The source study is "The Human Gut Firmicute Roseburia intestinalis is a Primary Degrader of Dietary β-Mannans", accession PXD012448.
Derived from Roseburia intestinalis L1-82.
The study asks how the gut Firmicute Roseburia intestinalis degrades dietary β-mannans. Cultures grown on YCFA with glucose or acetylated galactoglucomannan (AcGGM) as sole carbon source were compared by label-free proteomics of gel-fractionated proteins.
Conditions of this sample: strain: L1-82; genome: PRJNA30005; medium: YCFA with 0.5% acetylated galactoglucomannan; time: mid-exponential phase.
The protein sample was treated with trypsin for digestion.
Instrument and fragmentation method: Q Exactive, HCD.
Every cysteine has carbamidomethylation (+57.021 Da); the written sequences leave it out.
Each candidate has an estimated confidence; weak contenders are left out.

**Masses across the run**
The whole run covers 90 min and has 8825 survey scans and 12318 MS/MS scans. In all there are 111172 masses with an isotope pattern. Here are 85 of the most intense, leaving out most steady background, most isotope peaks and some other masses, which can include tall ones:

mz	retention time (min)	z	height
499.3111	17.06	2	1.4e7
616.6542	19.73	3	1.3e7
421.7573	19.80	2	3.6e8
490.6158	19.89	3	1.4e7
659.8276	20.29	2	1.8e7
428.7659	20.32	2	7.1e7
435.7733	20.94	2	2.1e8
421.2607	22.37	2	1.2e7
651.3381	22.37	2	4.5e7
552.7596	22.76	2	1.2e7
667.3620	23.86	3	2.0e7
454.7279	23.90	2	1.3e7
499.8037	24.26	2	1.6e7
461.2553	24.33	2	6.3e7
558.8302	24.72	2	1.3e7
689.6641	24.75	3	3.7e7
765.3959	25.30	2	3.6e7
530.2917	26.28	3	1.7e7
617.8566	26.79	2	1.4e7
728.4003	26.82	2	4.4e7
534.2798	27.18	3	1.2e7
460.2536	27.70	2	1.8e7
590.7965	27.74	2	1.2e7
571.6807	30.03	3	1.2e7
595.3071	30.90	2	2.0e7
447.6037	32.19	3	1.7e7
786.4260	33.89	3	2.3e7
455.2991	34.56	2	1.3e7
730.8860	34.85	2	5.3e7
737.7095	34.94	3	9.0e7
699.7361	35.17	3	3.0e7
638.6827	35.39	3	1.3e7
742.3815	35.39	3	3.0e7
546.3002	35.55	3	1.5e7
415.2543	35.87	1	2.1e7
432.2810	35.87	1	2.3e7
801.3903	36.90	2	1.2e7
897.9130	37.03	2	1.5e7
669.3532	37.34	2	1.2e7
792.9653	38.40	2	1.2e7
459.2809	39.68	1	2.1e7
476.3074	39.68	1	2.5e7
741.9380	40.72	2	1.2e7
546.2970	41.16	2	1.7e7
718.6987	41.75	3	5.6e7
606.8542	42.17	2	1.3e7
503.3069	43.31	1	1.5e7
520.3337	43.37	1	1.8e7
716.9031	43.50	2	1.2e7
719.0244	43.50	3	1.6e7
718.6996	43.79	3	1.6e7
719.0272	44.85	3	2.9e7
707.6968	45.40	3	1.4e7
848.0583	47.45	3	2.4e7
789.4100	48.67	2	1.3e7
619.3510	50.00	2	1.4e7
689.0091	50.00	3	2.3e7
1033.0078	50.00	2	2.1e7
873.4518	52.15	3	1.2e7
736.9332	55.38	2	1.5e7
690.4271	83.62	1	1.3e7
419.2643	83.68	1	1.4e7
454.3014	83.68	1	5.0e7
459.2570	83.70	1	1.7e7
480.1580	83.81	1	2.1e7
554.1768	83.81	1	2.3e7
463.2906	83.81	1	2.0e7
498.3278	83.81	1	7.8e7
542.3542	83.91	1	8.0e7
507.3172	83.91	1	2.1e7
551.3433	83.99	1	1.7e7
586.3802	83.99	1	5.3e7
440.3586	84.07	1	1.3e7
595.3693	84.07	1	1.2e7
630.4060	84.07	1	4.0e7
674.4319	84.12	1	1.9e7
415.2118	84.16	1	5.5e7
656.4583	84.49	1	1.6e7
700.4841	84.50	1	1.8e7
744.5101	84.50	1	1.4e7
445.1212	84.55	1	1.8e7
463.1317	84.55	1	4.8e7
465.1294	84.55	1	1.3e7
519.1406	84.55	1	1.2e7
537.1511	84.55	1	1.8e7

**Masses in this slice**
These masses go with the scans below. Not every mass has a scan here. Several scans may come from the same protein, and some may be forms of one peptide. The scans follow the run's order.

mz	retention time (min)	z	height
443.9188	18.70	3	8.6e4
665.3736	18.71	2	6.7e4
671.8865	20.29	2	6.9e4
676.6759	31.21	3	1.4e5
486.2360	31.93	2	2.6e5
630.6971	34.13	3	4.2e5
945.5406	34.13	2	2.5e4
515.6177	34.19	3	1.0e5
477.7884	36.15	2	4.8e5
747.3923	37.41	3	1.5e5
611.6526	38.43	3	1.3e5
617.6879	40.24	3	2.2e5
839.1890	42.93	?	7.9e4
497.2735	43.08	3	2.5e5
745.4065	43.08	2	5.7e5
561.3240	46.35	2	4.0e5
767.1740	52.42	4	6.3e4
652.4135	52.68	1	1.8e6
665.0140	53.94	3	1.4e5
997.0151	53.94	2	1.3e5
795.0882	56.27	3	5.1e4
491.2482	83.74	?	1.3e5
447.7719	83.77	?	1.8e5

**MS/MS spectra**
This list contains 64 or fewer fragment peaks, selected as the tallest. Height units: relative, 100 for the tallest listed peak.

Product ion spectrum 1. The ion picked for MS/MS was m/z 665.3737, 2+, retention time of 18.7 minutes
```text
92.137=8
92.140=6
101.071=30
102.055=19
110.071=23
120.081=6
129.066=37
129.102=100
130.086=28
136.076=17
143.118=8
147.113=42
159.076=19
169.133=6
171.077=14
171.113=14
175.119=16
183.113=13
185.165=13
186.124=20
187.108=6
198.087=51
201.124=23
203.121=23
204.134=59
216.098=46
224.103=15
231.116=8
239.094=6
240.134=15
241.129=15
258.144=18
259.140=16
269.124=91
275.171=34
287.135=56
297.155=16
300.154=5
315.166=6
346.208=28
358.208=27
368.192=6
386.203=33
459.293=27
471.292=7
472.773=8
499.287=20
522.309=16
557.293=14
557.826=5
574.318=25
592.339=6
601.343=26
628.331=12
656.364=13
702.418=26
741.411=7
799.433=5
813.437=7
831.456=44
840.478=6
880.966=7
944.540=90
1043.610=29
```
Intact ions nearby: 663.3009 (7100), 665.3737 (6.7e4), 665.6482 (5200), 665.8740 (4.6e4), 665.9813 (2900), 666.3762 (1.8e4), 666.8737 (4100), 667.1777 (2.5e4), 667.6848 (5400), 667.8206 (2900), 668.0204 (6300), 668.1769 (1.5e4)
Peak annotations: y1 = 147.113 | y2 = 204.134 | y3 = 275.171 | y4 = 346.208 | y5 = 459.293 | y6 = 574.318 | y7 = 702.418 | y8 = 831.456 | y9 = 944.540 | y9 2+ = 472.773 | y10 = 1043.610 | y10 2+ = 522.309 | y11 2+ = 557.826 | y12 2+ = 601.343 | b2 = 129.066 | b3 = 216.098 | b4 = 287.135 | b5 = 386.203 | b6 = 499.287 | b7 = 628.331 | y1-H2O = 129.102 | y1-NH3 = 130.086 | y2-H2O = 186.124 | y2-NH3 = 187.108 | y3-NH3 = 258.144 | y6-NH3 = 557.293 | y12-H2O 2+ = 592.339 | b3-H2O = 198.087 | b4-H2O = 269.124 | b5-H2O = 368.192 | a2 = 101.071 | a4 = 259.140 | a5 = 358.208 | a6 = 471.292 | parent-H2O 2+ = 656.364 | int. AV-CO = 143.118 | int. AS = 159.076 | int. AV = 171.113 | int. DLA = 300.154 | immonium E = 102.055
Putative peptide: GASAVIEKDLAAGK 99%
From: Carbamate kinase (ROSINTL182_08148, C7GDZ6)

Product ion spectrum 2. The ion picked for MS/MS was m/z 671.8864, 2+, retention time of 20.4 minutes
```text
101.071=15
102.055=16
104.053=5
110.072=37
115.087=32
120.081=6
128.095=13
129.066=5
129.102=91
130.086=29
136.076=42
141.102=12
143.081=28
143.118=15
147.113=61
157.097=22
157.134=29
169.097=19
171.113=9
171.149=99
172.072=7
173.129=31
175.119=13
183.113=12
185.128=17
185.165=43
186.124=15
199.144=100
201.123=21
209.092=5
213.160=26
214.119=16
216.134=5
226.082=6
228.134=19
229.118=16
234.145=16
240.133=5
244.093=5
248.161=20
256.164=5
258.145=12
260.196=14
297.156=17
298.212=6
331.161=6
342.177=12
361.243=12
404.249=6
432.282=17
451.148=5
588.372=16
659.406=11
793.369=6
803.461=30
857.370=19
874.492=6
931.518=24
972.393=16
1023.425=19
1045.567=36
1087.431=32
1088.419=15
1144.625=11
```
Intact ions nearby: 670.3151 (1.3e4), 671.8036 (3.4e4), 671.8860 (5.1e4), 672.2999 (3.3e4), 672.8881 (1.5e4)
Peak annotations: y1 = 147.113 | y2 = 248.161 | y3 = 361.243 | y4 = 432.282 | y6 = 588.372 | y7 = 659.406 | y9 = 803.461 | y10 = 874.492 | y11 = 931.518 | y12 = 1045.567 | y13 = 1144.625 | b2 = 199.144 | b3 = 298.212 | y1-H2O = 129.102 | y1-NH3 = 130.086 | a2 = 171.149 | int. AGV = 228.134 | int. VNGA = 342.177
Putative peptide: VVVNGAGSAGVAITK 99%
From: Malic enzyme, NAD binding domain protein (ROSINTL182_06812, C7GA82)

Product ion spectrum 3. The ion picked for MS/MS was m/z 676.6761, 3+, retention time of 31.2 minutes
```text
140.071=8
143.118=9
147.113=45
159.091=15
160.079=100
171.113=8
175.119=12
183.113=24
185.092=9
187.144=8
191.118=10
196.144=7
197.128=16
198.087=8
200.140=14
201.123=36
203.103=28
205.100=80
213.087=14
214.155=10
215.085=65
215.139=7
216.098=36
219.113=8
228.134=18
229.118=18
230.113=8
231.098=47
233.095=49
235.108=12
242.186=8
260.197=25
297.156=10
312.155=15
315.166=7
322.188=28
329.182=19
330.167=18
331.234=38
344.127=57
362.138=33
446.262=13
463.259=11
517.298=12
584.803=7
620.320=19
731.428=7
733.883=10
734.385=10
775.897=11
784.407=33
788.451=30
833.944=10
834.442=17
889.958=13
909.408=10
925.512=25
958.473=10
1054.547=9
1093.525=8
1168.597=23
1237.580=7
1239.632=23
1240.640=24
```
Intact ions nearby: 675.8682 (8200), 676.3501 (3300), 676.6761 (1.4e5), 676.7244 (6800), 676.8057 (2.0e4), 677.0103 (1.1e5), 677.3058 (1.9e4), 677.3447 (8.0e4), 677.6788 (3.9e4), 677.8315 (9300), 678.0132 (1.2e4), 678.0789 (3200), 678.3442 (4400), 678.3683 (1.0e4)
Peak annotations: y1 = 147.113 | y2 = 260.197 | y3 = 331.234 | y4 = 446.262 | y5 = 517.298 | y7 = 731.428 | y8 = 788.451 | y9 = 925.512 | y9 2+ = 463.259 | y10 = 1054.547 | y11 = 1168.597 | y11 2+ = 584.803 | y12 = 1239.632 | y12 2+ = 620.320 | y14 2+ = 733.883 | y15 2+ = 784.407 | y16 2+ = 833.944 | b2 = 233.095 | b3 = 362.138 | y2-H2O = 242.186 | y15-NH3 2+ = 775.897 | y17-NH3 2+ = 889.958 | b2-H2O = 215.085 | b3-H2O = 344.127 | a2 = 205.100 | int. VT-H2O = 183.113 | int. TL-CO = 187.144 | int. TL-H2O = 197.128 | int. TN-H2O = 198.087 | int. NL-CO = 200.140 | int. VT = 201.123 | int. TE-CO = 203.103 | int. TE-H2O = 213.087 | int. TL = 215.139 | int. TN = 216.098 | int. NL = 228.134 | int. EV = 229.118 | int. TE = 231.098 | int. VTN-H2O = 297.156 | int. TEV-H2O = 312.155 | int. VTN = 315.166 | int. TNL = 329.182 | int. TEV = 330.167 | y14 2+ 13C = 734.385 | y16 2+ 13C = 834.442 | y12 13C = 1240.640
Putative peptide: MTEVTNLANEHGTLADALK 99%
From: Malic enzyme, NAD binding domain protein (ROSINTL182_06812, C7GA82)

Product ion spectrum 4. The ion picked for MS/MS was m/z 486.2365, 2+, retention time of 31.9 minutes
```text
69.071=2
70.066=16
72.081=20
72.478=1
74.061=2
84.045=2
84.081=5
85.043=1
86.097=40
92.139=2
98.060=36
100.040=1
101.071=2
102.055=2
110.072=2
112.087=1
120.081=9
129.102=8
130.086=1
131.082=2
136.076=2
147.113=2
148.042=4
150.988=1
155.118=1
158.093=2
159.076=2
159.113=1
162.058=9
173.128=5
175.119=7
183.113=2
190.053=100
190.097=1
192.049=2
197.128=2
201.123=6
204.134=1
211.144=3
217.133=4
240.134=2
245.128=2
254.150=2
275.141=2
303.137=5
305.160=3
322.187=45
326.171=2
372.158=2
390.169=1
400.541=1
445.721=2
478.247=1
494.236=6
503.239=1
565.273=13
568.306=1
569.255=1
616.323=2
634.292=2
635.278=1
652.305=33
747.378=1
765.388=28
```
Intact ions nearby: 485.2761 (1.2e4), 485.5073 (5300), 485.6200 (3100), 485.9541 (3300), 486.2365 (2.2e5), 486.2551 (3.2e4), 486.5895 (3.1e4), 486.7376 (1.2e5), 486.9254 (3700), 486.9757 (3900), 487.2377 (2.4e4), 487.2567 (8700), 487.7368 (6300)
Peak annotations: nothing assigned
Putative peptide: unknown

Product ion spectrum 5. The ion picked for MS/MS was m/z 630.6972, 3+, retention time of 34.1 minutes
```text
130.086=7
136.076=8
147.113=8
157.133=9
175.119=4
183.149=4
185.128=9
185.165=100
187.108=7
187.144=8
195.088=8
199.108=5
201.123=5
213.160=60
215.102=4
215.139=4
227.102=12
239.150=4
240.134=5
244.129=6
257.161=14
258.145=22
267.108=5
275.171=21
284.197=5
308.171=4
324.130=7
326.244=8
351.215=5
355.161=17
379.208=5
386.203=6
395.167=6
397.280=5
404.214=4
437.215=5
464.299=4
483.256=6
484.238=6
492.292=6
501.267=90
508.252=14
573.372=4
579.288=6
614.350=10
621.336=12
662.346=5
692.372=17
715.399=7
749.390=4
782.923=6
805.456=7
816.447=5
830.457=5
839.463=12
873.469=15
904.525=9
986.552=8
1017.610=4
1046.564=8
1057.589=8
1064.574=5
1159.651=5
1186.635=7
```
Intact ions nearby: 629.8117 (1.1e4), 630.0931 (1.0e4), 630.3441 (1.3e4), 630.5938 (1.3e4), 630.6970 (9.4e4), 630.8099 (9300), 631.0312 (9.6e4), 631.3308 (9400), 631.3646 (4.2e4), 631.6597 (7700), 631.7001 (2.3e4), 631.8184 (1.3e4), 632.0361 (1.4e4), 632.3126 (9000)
Peak annotations: y1 = 147.113 | y2 = 275.171 | y3 = 404.214 | y4 = 501.267 | y5 = 614.350 | y6 = 715.399 | y7 = 816.447 | y8 = 873.469 | y9 = 986.552 | y10 = 1057.589 | y11 = 1186.635 | y12 2+ = 662.346 | y15 2+ = 782.923 | y16 2+ = 839.463 | b2 = 213.160 | b3 = 326.244 | b4 = 397.280 | b9 = 904.525 | b10 = 1017.610 | y1-NH3 = 130.086 | y2-H2O = 257.161 | y2-NH3 = 258.145 | y3-H2O = 386.203 | y4-H2O = 483.256 | y4-NH3 = 484.238 | y16-H2O 2+ = 830.457 | a2 = 185.165 | int. IA-CO = 157.133 | int. IA = 185.128 | int. TL-CO = 187.144 | int. GH = 195.088 | int. PE-CO = 199.108 | int. TL = 215.139 | int. PE = 227.102 | int. HE = 267.108 | int. VIA = 284.197 | int. LGH = 308.171 | int. GHE = 324.130 | int. PEQ = 355.161 | int. ALGH = 379.208 | int. GHEA = 395.167 | int. LGHE = 437.215
Putative peptide: IVIALGHEALGTTLPEQK 99%
From: Carbamate kinase (ROSINTL182_08148, C7GDZ6)

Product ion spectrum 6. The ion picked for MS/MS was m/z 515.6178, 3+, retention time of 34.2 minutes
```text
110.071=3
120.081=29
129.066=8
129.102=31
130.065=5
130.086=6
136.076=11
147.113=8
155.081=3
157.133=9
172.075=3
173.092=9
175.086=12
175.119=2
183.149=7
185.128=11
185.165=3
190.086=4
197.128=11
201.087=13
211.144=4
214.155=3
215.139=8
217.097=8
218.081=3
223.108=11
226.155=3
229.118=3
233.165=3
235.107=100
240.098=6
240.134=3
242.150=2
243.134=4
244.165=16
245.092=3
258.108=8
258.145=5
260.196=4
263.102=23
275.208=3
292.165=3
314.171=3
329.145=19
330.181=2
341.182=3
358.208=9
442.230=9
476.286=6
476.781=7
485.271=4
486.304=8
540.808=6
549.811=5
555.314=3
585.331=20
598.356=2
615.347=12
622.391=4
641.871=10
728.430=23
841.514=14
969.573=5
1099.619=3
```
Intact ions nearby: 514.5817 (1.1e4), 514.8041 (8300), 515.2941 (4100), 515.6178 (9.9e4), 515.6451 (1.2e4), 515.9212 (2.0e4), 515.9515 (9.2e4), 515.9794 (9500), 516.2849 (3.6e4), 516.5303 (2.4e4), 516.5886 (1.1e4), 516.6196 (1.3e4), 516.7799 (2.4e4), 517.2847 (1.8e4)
Peak annotations: y1 = 147.113 | y2 = 244.165 | y3 = 358.208 | y4 = 486.304 | y5 = 615.347 | y6 = 728.430 | y7 = 841.514 | y8 = 969.573 | y9 2+ = 549.811 | y10 2+ = 585.331 | y11 2+ = 641.871 | b2 = 263.102 | y1-H2O = 129.102 | y1-NH3 = 130.086 | y2-H2O = 226.155 | y3-NH3 = 341.182 | y8-H2O 2+ = 476.286 | y8-NH3 2+ = 476.781 | y9-H2O 2+ = 540.808 | b2-H2O = 245.092 | a2 = 235.107 | int. IA-CO = 157.133 | int. AE-CO = 173.092 | int. IA = 185.128 | int. AE = 201.087 | int. QI-CO = 214.155 | int. LE-CO = 215.139 | int. EQ-H2O = 240.098 | int. EK-H2O = 240.134 | int. QI = 242.150 | int. LE = 243.134 | int. EQ = 258.108 | int. EK = 258.145 | int. IAE = 314.171 | int. AEQ = 329.145 | int. IAEQ = 442.230 | int. LEKN = 485.271 | immonium F = 120.081
Putative peptide: DFIAEQILEKNPK 99%
From: UDP-glucose 6-dehydrogenase (ROSINTL182_05747, C7G780)

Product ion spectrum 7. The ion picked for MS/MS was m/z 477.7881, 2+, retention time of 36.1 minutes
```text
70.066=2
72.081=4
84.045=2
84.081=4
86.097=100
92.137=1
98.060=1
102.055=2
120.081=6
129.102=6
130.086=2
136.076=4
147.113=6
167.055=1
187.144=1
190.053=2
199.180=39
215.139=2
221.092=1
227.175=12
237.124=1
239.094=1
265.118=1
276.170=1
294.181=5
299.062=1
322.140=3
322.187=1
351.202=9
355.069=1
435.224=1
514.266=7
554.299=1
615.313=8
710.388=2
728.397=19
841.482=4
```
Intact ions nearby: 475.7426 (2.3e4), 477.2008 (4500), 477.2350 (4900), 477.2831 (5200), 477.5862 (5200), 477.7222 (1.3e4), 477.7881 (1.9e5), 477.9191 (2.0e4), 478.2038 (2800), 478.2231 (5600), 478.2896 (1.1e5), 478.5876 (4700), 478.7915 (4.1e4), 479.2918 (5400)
Peak annotations: y1 = 147.113 | y2 = 294.181 | y3 = 351.202 | y4 = 514.266 | y5 = 615.313 | y6 = 728.397 | y7 = 841.482 | b2 = 227.175 | y1-H2O = 129.102 | y1-NH3 = 130.086 | y2-H2O = 276.170 | y6-H2O = 710.388 | a2 = 199.180 | int. LT-CO = 187.144 | int. LT = 215.139 | int. YG = 221.092 | int. TY-CO = 237.124 | int. TY = 265.118 | int. TYG = 322.140 | int. LTYG = 435.224 | immonium K-NH3 = 84.081 | immonium L/I = 86.097 | immonium F = 120.081 | immonium Y = 136.076
Putative peptide: LLLTYGFK 99%
From: Malic enzyme, NAD binding domain protein (ROSINTL182_06812, C7GA82)

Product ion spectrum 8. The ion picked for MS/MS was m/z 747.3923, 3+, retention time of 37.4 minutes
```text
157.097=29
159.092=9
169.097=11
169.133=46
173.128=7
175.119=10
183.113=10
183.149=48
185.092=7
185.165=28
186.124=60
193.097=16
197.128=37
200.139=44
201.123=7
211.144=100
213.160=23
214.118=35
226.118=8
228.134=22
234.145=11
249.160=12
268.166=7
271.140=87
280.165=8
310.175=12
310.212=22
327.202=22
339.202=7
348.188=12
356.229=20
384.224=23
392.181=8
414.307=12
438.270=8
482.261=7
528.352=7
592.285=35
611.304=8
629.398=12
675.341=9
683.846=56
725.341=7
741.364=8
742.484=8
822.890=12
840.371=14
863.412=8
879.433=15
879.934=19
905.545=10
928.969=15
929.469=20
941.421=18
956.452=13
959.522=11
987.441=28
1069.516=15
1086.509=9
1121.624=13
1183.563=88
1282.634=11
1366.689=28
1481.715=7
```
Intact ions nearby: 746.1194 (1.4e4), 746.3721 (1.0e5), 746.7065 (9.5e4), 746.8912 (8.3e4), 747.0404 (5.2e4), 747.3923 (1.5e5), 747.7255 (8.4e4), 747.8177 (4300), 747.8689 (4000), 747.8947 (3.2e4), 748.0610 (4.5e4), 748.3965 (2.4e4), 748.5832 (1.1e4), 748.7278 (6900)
Peak annotations: y2 = 234.145 | y3 = 348.188 | y6 = 725.341 | y7 = 840.371 | y8 = 941.421 | y9 = 1069.516 | y12 = 1366.689 | y12 2+ = 683.846 | y13 = 1481.715 | y13 2+ = 741.364 | y14 2+ = 822.890 | y15 2+ = 879.433 | y16 2+ = 928.969 | b2 = 157.097 | b3 = 271.140 | b4 = 384.224 | a4 = 356.229 | int. VNI = 327.202 | int. IYD = 392.181 | y15 2+ 13C = 879.934 | y16 2+ 13C = 929.469
Putative peptide: GVNIVIYDPSLKTDTFENSK 99%
From: UDP-glucose 6-dehydrogenase (ROSINTL182_05747, C7G780)

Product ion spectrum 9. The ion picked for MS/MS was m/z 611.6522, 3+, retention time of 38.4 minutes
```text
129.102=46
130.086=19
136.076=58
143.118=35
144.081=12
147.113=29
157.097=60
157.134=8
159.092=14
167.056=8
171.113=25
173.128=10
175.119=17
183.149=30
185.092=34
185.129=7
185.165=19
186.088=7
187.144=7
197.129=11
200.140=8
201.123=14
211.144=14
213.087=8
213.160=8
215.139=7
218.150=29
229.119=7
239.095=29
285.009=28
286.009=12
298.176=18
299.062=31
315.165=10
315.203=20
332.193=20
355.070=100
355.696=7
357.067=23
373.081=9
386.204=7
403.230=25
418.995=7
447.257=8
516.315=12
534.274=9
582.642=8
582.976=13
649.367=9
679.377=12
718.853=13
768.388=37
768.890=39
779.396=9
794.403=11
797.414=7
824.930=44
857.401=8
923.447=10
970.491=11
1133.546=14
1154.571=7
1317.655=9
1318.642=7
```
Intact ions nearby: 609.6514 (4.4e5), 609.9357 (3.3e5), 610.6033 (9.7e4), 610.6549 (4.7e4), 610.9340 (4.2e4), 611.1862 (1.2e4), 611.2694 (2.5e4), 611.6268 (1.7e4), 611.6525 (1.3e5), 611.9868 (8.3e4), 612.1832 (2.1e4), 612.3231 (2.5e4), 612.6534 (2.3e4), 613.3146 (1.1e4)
Peak annotations: y1 = 147.113 | y2 = 218.150 | y3 = 332.193 | y4 = 403.230 | y5 = 516.315 | y6 = 679.377 | y7 = 794.403 | y8 = 923.447 | y12 2+ = 718.853 | y13 2+ = 768.388 | y14 2+ = 824.930 | y15 3+ = 582.642 | b2 = 185.092 | b3 = 298.176 | b7 = 797.414 | b10 = 1154.571 | y1-H2O = 129.102 | y1-NH3 = 130.086 | y2-H2O = 200.140 | y2-NH3 = 201.123 | y3-NH3 = 315.165 | y4-NH3 = 386.204 | a2 = 157.097 | int. LA-CO = 157.134 | int. PL-CO = 183.149 | int. LA = 185.129 | int. LV-CO = 185.165 | int. AN = 186.088 | int. PL = 211.144 | int. LV = 213.160 | immonium Y = 136.076 | y15 3+ 13C = 582.976 | y13 2+ 13C = 768.890
Putative peptide: SPLVDREIEDYLANAK 99%
From: UDP-glucose 6-dehydrogenase (ROSINTL182_05747, C7G780)

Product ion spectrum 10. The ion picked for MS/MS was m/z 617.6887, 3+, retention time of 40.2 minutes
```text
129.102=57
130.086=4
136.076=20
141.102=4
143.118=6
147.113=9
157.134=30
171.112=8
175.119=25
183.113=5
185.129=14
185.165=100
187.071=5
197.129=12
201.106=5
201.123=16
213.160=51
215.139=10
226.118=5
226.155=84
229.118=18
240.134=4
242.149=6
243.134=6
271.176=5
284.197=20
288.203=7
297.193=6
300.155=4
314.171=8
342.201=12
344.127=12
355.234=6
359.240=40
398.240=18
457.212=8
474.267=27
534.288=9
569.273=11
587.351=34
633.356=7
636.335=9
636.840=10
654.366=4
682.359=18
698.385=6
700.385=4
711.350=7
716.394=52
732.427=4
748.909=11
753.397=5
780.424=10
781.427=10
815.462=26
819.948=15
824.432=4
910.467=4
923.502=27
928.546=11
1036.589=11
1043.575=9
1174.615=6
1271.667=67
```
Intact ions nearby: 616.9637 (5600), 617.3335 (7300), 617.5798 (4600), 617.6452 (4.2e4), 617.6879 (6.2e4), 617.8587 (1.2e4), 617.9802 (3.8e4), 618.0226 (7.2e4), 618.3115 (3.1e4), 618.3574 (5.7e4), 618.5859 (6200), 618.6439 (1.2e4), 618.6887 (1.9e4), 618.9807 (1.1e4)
Peak annotations: y1 = 175.119 | y2 = 288.203 | y3 = 359.240 | y4 = 474.267 | y5 = 587.351 | y6 = 716.394 | y7 = 815.462 | y8 = 928.546 | y9 = 1043.575 | y10 = 1174.615 | y11 = 1271.667 | y11 2+ = 636.335 | y12 2+ = 700.385 | y13 2+ = 748.909 | y15 2+ = 819.948 | b2 = 213.160 | b3 = 284.197 | b4 = 355.234 | b9 = 923.502 | b10 = 1036.589 | y2-NH3 = 271.176 | y6-H2O = 698.385 | a2 = 185.165 | int. VA-CO = 143.118 | int. AI-CO = 157.134 | int. VA = 171.112 | int. AI = 185.129 | int. DA = 187.071 | int. DI-CO = 201.123 | int. EI-CO = 215.139 | int. PK = 226.155 | int. DI = 229.118 | int. AAP = 240.134 | int. VAA = 242.149 | int. EI = 243.134 | int. APK = 297.193 | int. IDA = 300.155 | int. IVE = 342.201 | int. PMD = 344.127 | int. PMDI = 457.212 | int. PKPMD = 569.273 | int. PKPMDI = 682.359 | y11 2+ 13C = 636.840
Putative peptide: IVAAPKPMDIVEIDAIR 99%
From: Carbamate kinase (ROSINTL182_08148, C7GDZ6)

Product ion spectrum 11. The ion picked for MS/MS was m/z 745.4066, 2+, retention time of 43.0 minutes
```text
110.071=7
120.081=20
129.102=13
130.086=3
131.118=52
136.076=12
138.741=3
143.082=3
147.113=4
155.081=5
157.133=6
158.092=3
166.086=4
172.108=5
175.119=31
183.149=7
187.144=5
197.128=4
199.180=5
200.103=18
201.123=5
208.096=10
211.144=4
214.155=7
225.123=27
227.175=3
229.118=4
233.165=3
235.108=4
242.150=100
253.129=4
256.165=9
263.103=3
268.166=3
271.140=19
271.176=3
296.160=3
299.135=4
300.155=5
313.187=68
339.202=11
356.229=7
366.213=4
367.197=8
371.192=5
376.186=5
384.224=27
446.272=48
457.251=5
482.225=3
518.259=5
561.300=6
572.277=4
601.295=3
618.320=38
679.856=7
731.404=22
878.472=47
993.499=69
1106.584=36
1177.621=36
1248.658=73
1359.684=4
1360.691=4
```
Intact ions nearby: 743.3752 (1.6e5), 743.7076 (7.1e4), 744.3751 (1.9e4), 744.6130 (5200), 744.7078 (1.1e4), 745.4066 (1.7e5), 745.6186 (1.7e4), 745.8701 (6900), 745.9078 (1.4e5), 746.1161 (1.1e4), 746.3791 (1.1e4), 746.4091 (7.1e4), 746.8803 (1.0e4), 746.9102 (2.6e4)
Peak annotations: y1 = 175.119 | y4 = 446.272 | y5 = 561.300 | y6 = 618.320 | y7 = 731.404 | y8 = 878.472 | y9 = 993.499 | y10 = 1106.584 | y11 = 1177.621 | y12 = 1248.658 | b2 = 242.150 | b3 = 313.187 | b4 = 384.224 | y1-NH3 = 158.092 | y2-NH3 = 271.176 | y6-NH3 = 601.295 | y13-NH3 = 1359.684 | y13-H2O 2+ = 679.856 | b2-NH3 = 225.123 | b3-NH3 = 296.160 | b4-H2O = 366.213 | b4-NH3 = 367.197 | a2 = 214.155 | a4 = 356.229 | int. AA = 143.082 | int. QA-CO = 172.108 | int. QA = 200.103 | int. ID-CO = 201.123 | int. ID = 229.118 | int. DF-CO = 235.108 | int. AAI = 256.165 | int. DF = 263.103 | int. QAA = 271.140 | int. AID = 300.155 | int. AAID = 371.192 | int. IDF = 376.186 | immonium F = 120.081 | y13-NH3 13C = 1360.691
Putative peptide: IQAAIDFIGDSAIR 99%
From: Carbamate kinase (ROSINTL182_08148, C7GDZ6)

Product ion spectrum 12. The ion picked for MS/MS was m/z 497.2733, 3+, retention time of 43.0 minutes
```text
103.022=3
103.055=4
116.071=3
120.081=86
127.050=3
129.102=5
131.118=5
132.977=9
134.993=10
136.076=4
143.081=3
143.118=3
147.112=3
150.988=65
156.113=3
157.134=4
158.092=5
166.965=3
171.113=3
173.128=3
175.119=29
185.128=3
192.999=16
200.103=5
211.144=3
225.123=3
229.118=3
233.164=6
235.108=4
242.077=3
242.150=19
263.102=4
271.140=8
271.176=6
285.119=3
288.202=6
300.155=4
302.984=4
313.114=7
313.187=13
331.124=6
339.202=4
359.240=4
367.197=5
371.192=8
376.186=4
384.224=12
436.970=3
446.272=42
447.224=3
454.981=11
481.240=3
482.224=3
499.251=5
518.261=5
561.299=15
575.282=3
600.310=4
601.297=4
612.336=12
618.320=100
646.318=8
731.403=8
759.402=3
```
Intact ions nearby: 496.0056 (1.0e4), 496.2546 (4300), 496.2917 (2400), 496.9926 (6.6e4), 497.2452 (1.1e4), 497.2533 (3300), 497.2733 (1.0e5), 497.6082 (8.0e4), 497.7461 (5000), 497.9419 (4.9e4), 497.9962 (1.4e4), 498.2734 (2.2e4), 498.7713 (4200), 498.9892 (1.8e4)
Same neutral mass as scan 11, in a different charge state and at about the same time. Shared peaks include that scan's b2, b3, b4, y1, y4, y5, y6 and y7.
Peak annotations: y1 = 175.119 | y2 = 288.202 | y3 = 359.240 | y4 = 446.272 | y5 = 561.299 | y6 = 618.320 | y7 = 731.403 | b2 = 242.150 | b3 = 313.187 | b4 = 384.224 | b6 = 612.336 | b7 = 759.402 | y1-NH3 = 158.092 | y2-NH3 = 271.176 | y6-H2O = 600.310 | y6-NH3 = 601.297 | b2-NH3 = 225.123 | b4-NH3 = 367.197 | int. AA = 143.081 | int. IG-CO = 143.118 | int. AI-CO = 157.134 | int. IG = 171.113 | int. AI = 185.128 | int. QA = 200.103 | int. ID = 229.118 | int. DF-CO = 235.108 | int. DF = 263.102 | int. QAA = 271.140 | int. AID = 300.155 | int. GDSA = 331.124 | int. AAID = 371.192 | int. IDF = 376.186 | int. AIDF = 447.224 | immonium F = 120.081
Putative peptide: IQAAIDFIGDSAIR 98%
From: Carbamate kinase (ROSINTL182_08148, C7GDZ6)

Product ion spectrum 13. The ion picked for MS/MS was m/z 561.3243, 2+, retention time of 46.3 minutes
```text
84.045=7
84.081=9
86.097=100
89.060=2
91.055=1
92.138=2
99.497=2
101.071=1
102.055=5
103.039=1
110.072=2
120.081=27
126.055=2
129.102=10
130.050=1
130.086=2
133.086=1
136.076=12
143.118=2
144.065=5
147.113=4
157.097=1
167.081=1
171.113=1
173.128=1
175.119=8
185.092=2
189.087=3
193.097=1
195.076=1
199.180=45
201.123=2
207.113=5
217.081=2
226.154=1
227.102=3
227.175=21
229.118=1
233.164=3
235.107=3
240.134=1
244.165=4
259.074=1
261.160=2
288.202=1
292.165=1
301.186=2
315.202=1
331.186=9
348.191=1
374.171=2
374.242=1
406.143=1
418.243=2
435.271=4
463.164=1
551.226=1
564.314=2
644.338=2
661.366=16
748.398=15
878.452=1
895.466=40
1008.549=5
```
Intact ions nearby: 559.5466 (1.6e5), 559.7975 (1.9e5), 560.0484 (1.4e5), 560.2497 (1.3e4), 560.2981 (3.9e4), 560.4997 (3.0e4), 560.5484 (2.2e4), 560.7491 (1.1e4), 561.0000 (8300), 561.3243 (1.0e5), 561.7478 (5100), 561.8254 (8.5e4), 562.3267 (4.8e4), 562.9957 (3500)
Peak annotations: y1 = 175.119 | y2 = 288.202 | y3 = 435.271 | y4 = 564.314 | y5 = 661.366 | y5 2+ = 331.186 | y6 = 748.398 | y7 = 895.466 | y8 = 1008.549 | b2 = 227.175 | b3 = 374.242 | y3-NH3 = 418.243 | y5-NH3 = 644.338 | a2 = 199.180 | int. SP-CO = 157.097 | int. SP-H2O = 167.081 | int. SP = 185.092 | int. FS-CO = 207.113 | int. PE = 227.102 | int. LF-CO = 233.164 | int. FS = 235.107 | int. LF = 261.160 | int. LFS = 348.191 | int. PEF = 374.171 | immonium E-H2O = 84.045 | immonium L/I = 86.097 | immonium E = 102.055 | immonium F = 120.081
Putative peptide: ILFSPEFLR 99%
From: UDP-glucose 6-dehydrogenase (ROSINTL182_05747, C7G780)

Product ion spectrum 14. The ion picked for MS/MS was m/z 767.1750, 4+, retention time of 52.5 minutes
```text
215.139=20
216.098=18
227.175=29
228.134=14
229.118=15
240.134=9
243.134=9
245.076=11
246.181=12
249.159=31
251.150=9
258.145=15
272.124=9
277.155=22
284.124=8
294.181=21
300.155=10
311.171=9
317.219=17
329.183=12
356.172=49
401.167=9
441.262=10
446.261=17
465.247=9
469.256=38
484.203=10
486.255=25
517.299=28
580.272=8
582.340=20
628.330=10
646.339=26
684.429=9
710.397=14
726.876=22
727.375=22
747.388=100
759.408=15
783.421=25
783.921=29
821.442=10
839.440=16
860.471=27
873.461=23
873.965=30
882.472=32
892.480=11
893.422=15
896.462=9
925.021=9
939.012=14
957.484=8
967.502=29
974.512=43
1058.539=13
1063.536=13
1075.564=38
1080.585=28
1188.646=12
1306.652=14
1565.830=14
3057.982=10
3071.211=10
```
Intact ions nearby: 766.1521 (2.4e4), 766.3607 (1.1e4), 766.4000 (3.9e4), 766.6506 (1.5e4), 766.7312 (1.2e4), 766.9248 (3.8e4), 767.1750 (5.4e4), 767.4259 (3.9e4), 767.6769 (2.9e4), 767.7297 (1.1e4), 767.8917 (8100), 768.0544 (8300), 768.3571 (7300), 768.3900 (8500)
Peak annotations: y2 = 246.181 | y3 = 317.219 | y4 = 446.261 | y5 = 517.299 | y6 = 646.339 | y7 = 747.388 | y8 = 860.471 | y9 = 974.512 | y10 = 1075.564 | y11 = 1188.646 | b3 = 356.172 | b4 = 469.256 | b5 = 582.340 | b6 = 710.397 | b7 = 839.440 | b8 = 896.462 | b9 = 967.502 | b10 = 1080.585 | b13 2+ = 726.876 | b14 = 1565.830 | b14 2+ = 783.421 | b16 2+ = 882.472 | b17 2+ = 939.012 | y6-H2O = 628.330 | y9-NH3 = 957.484 | y10-NH3 = 1058.539 | b16-H2O 2+ = 873.461 | a4 = 441.262 | int. TL = 215.139 | int. TN = 216.098 | int. LL = 227.175 | int. NL = 228.134 | int. DI = 229.118 | int. KE-H2O = 240.134 | int. ED = 245.076 | int. HL = 251.150 | int. KE = 258.145 | int. AEA = 272.124 | int. EAV = 300.155 | int. LTN-H2O = 311.171 | int. LTN = 329.183 | int. EAEA = 401.167 | int. IKED = 486.255 | b13 2+ 13C = 727.375 | b14 2+ 13C = 783.921 | b16-H2O 2+ 13C = 873.965
Putative peptide: FAHLLQEGAIKEDIPTLLTNLTEAEAVK selected as M+1 99%
From: UDP-glucose 6-dehydrogenase (ROSINTL182_05747, C7G780)

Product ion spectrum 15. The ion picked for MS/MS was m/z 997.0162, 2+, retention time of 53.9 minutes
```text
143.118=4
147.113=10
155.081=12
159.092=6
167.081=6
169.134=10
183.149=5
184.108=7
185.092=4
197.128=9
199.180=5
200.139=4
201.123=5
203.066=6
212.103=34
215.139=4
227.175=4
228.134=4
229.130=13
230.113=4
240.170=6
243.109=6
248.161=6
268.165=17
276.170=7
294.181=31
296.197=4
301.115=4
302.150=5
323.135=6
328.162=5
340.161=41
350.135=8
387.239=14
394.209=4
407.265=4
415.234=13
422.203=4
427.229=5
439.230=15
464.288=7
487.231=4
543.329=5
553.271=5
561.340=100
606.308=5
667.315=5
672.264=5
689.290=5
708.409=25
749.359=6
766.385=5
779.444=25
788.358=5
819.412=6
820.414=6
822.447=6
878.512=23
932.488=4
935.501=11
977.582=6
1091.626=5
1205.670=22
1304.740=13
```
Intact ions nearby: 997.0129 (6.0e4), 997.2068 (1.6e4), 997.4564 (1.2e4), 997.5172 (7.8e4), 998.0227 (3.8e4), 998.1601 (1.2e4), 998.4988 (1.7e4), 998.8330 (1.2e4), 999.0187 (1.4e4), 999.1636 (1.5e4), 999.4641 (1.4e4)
Peak annotations: y1 = 147.113 | y2 = 294.181 | y3 = 407.265 | y4 = 464.288 | y5 = 561.340 | y6 = 708.409 | y7 = 779.444 | y8 = 878.512 | y9 = 977.582 | y10 = 1091.626 | y11 = 1205.670 | y12 = 1304.740 | y15 2+ = 822.447 | b2 = 203.066 | b3 = 350.135 | b6 = 689.290 | b7 = 788.358 | y2-H2O = 276.170 | b6-NH3 = 672.264 | int. PG = 155.081 | int. PN-CO = 184.108 | int. QV-CO = 200.139 | int. PN = 212.103 | int. QV = 228.134 | int. NQ = 243.109 | int. PGI = 268.165 | int. FPG = 302.150 | int. VNN = 328.162 | int. PNQ = 340.161 | int. VAFP = 415.234 | int. VNNV = 427.229 | int. PNQV = 439.230 | int. FPNQ = 487.231 | int. PNQVN = 553.271 | int. PNQVNN = 667.315
Putative peptide: SDFPNQVNNVVAFPGIFK 99%
From: Malic enzyme, NAD binding domain protein (ROSINTL182_06812, C7GA82)

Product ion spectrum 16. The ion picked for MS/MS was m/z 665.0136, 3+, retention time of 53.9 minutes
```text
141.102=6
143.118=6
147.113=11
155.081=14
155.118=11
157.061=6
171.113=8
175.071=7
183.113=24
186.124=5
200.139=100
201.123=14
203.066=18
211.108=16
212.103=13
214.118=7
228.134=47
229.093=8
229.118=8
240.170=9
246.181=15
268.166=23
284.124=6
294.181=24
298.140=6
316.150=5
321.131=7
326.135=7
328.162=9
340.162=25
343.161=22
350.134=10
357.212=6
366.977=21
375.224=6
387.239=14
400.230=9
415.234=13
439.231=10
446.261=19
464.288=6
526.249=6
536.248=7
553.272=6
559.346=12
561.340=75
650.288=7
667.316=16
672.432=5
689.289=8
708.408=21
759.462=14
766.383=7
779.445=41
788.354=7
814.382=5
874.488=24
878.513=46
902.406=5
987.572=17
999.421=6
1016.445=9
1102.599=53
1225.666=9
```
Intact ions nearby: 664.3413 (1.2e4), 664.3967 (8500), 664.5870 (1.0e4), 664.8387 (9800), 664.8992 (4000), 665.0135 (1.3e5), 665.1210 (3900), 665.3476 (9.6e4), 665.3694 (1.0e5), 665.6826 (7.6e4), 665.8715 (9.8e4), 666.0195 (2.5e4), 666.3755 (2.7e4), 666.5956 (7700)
The same neutral mass as scan 15, in a different charge state and at about the same time. The peaks in common include scan 15's b7, y1, y2, y4, y5, y6, y7 and y8.
Peak annotations: y1 = 147.113 | y2 = 294.181 | y4 = 464.288 | y5 = 561.340 | y6 = 708.408 | y7 = 779.445 | y8 = 878.513 | b2 = 203.066 | b3 = 350.134 | b6 = 689.289 | b7 = 788.354 | b8 = 902.406 | b9 = 1016.445 | b9-NH3 = 999.421 | a2 = 175.071 | int. PGI = 268.166 | int. VNN = 328.162 | int. PNQ = 340.162 | int. VAFP = 415.234 | int. PNQV = 439.231 | int. PNQVN = 553.272 | int. PNQVNN = 667.316
Putative peptide: SDFPNQVNNVVAFPGIFK 99%
From: Malic enzyme, NAD binding domain protein (ROSINTL182_06812, C7GA82)
Likely also present: NLDLDSIIAEVK, 2+, precursor 665.37. Ions: b2 = 228.134 | y2 = 246.181 | b3 = 343.161 | y3 = 375.224 | y4 = 446.261 | y5 = 559.346 | y6 = 672.432 | y7 = 759.462 | y8 = 874.488 | y9 = 987.572 | y10 = 1102.599

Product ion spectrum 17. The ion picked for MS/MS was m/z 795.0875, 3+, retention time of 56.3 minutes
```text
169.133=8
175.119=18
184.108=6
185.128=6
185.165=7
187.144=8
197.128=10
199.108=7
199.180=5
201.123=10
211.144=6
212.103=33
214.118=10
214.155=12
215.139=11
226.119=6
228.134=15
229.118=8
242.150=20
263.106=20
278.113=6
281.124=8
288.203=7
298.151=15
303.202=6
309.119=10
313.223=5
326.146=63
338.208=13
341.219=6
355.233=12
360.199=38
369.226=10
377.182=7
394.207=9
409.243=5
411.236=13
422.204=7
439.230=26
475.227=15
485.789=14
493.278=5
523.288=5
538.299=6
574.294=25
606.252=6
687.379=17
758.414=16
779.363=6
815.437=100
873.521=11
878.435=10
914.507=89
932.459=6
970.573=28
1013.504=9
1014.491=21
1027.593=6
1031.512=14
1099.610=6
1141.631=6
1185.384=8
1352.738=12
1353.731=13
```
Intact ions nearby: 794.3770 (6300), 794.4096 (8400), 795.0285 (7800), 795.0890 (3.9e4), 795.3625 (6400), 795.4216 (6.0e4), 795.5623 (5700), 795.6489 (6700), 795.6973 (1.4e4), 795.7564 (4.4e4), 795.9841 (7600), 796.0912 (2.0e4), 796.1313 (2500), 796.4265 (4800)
Peak annotations: y1 = 175.119 | y3 = 360.199 | y4 = 475.227 | y5 = 574.294 | y6 = 687.379 | y7 = 758.414 | y8 = 815.437 | y9 = 914.507 | y10 = 1027.593 | y11 = 1141.631 | y13 = 1352.738 | b2 = 242.150 | b3 = 355.233 | b8 = 932.459 | b9 = 1031.512 | b3-NH3 = 338.208 | b4-NH3 = 409.243 | b5-NH3 = 523.288 | b9-H2O = 1013.504 | b9-NH3 = 1014.491 | a2 = 214.155 | int. VP-CO = 169.133 | int. PN-CO = 184.108 | int. LA = 185.128 | int. VP = 197.128 | int. PN = 212.103 | int. NV = 214.118 | int. NI = 228.134 | int. NY = 278.113 | int. PNN = 326.146 | int. IVGA = 341.219 | int. PNNI = 439.230 | int. PNNIV = 538.299 | y13 13C = 1353.731
Putative peptide: QLLANYDNVPNNIVGAIVDANR 99%
From: UDP-glucose 6-dehydrogenase (ROSINTL182_05747, C7G780)

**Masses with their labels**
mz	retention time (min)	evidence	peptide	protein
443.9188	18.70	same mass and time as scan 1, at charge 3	GASAVIEKDLAAGK	Carbamate kinase (C7GDZ6)
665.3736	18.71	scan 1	GASAVIEKDLAAGK	Carbamate kinase (C7GDZ6)
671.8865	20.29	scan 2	VVVNGAGSAGVAITK	Malic enzyme, NAD binding domain protein (C7GA82)
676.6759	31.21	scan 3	MTEVTNLANEHGTLADALK	Malic enzyme, NAD binding domain protein (C7GA82)
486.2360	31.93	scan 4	unknown	-
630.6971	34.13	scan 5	IVIALGHEALGTTLPEQK	Carbamate kinase (C7GDZ6)
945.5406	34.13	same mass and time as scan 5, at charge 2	IVIALGHEALGTTLPEQK	Carbamate kinase (C7GDZ6)
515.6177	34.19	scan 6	DFIAEQILEKNPK	UDP-glucose 6-dehydrogenase (C7G780)
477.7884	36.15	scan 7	LLLTYGFK	Malic enzyme, NAD binding domain protein (C7GA82)
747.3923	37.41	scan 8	GVNIVIYDPSLKTDTFENSK	UDP-glucose 6-dehydrogenase (C7G780)
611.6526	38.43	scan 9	SPLVDREIEDYLANAK	UDP-glucose 6-dehydrogenase (C7G780)
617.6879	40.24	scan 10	IVAAPKPMDIVEIDAIR	Carbamate kinase (C7GDZ6)
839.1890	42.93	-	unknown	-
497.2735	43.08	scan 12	IQAAIDFIGDSAIR	Carbamate kinase (C7GDZ6)
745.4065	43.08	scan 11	IQAAIDFIGDSAIR	Carbamate kinase (C7GDZ6)
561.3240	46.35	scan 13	ILFSPEFLR	UDP-glucose 6-dehydrogenase (C7G780)
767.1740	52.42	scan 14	FAHLLQEGAIKEDIPTLLTNLTEAEAVK selected as M+1	UDP-glucose 6-dehydrogenase (C7G780)
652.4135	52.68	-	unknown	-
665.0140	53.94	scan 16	SDFPNQVNNVVAFPGIFK	Malic enzyme, NAD binding domain protein (C7GA82)
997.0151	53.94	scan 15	SDFPNQVNNVVAFPGIFK	Malic enzyme, NAD binding domain protein (C7GA82)
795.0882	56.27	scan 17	QLLANYDNVPNNIVGAIVDANR	UDP-glucose 6-dehydrogenase (C7G780)
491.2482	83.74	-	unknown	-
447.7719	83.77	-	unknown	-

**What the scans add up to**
- Scans 1, 5, 10, 11 and 12: 4 peptides of Carbamate kinase (ROSINTL182_08148, C7GDZ6). These scans cover residues 16-33, 169-185, 213-226 and 283-296 of its 320 residues.
- Scans 2, 3, 7, 15 and 16: 4 peptides of Malic enzyme, NAD binding domain protein (ROSINTL182_06812, C7GA82). These scans cover residues 189-211, 236-254 and 310-327 of its 385 residues.
- Scans 6, 8, 9, 13, 14 and 17: 6 peptides of UDP-glucose 6-dehydrogenase (ROSINTL182_05747, C7G780). These scans cover residues 76-91, 169-177, 209-236, 299-320, 324-336 and 368-387 of its 427 residues.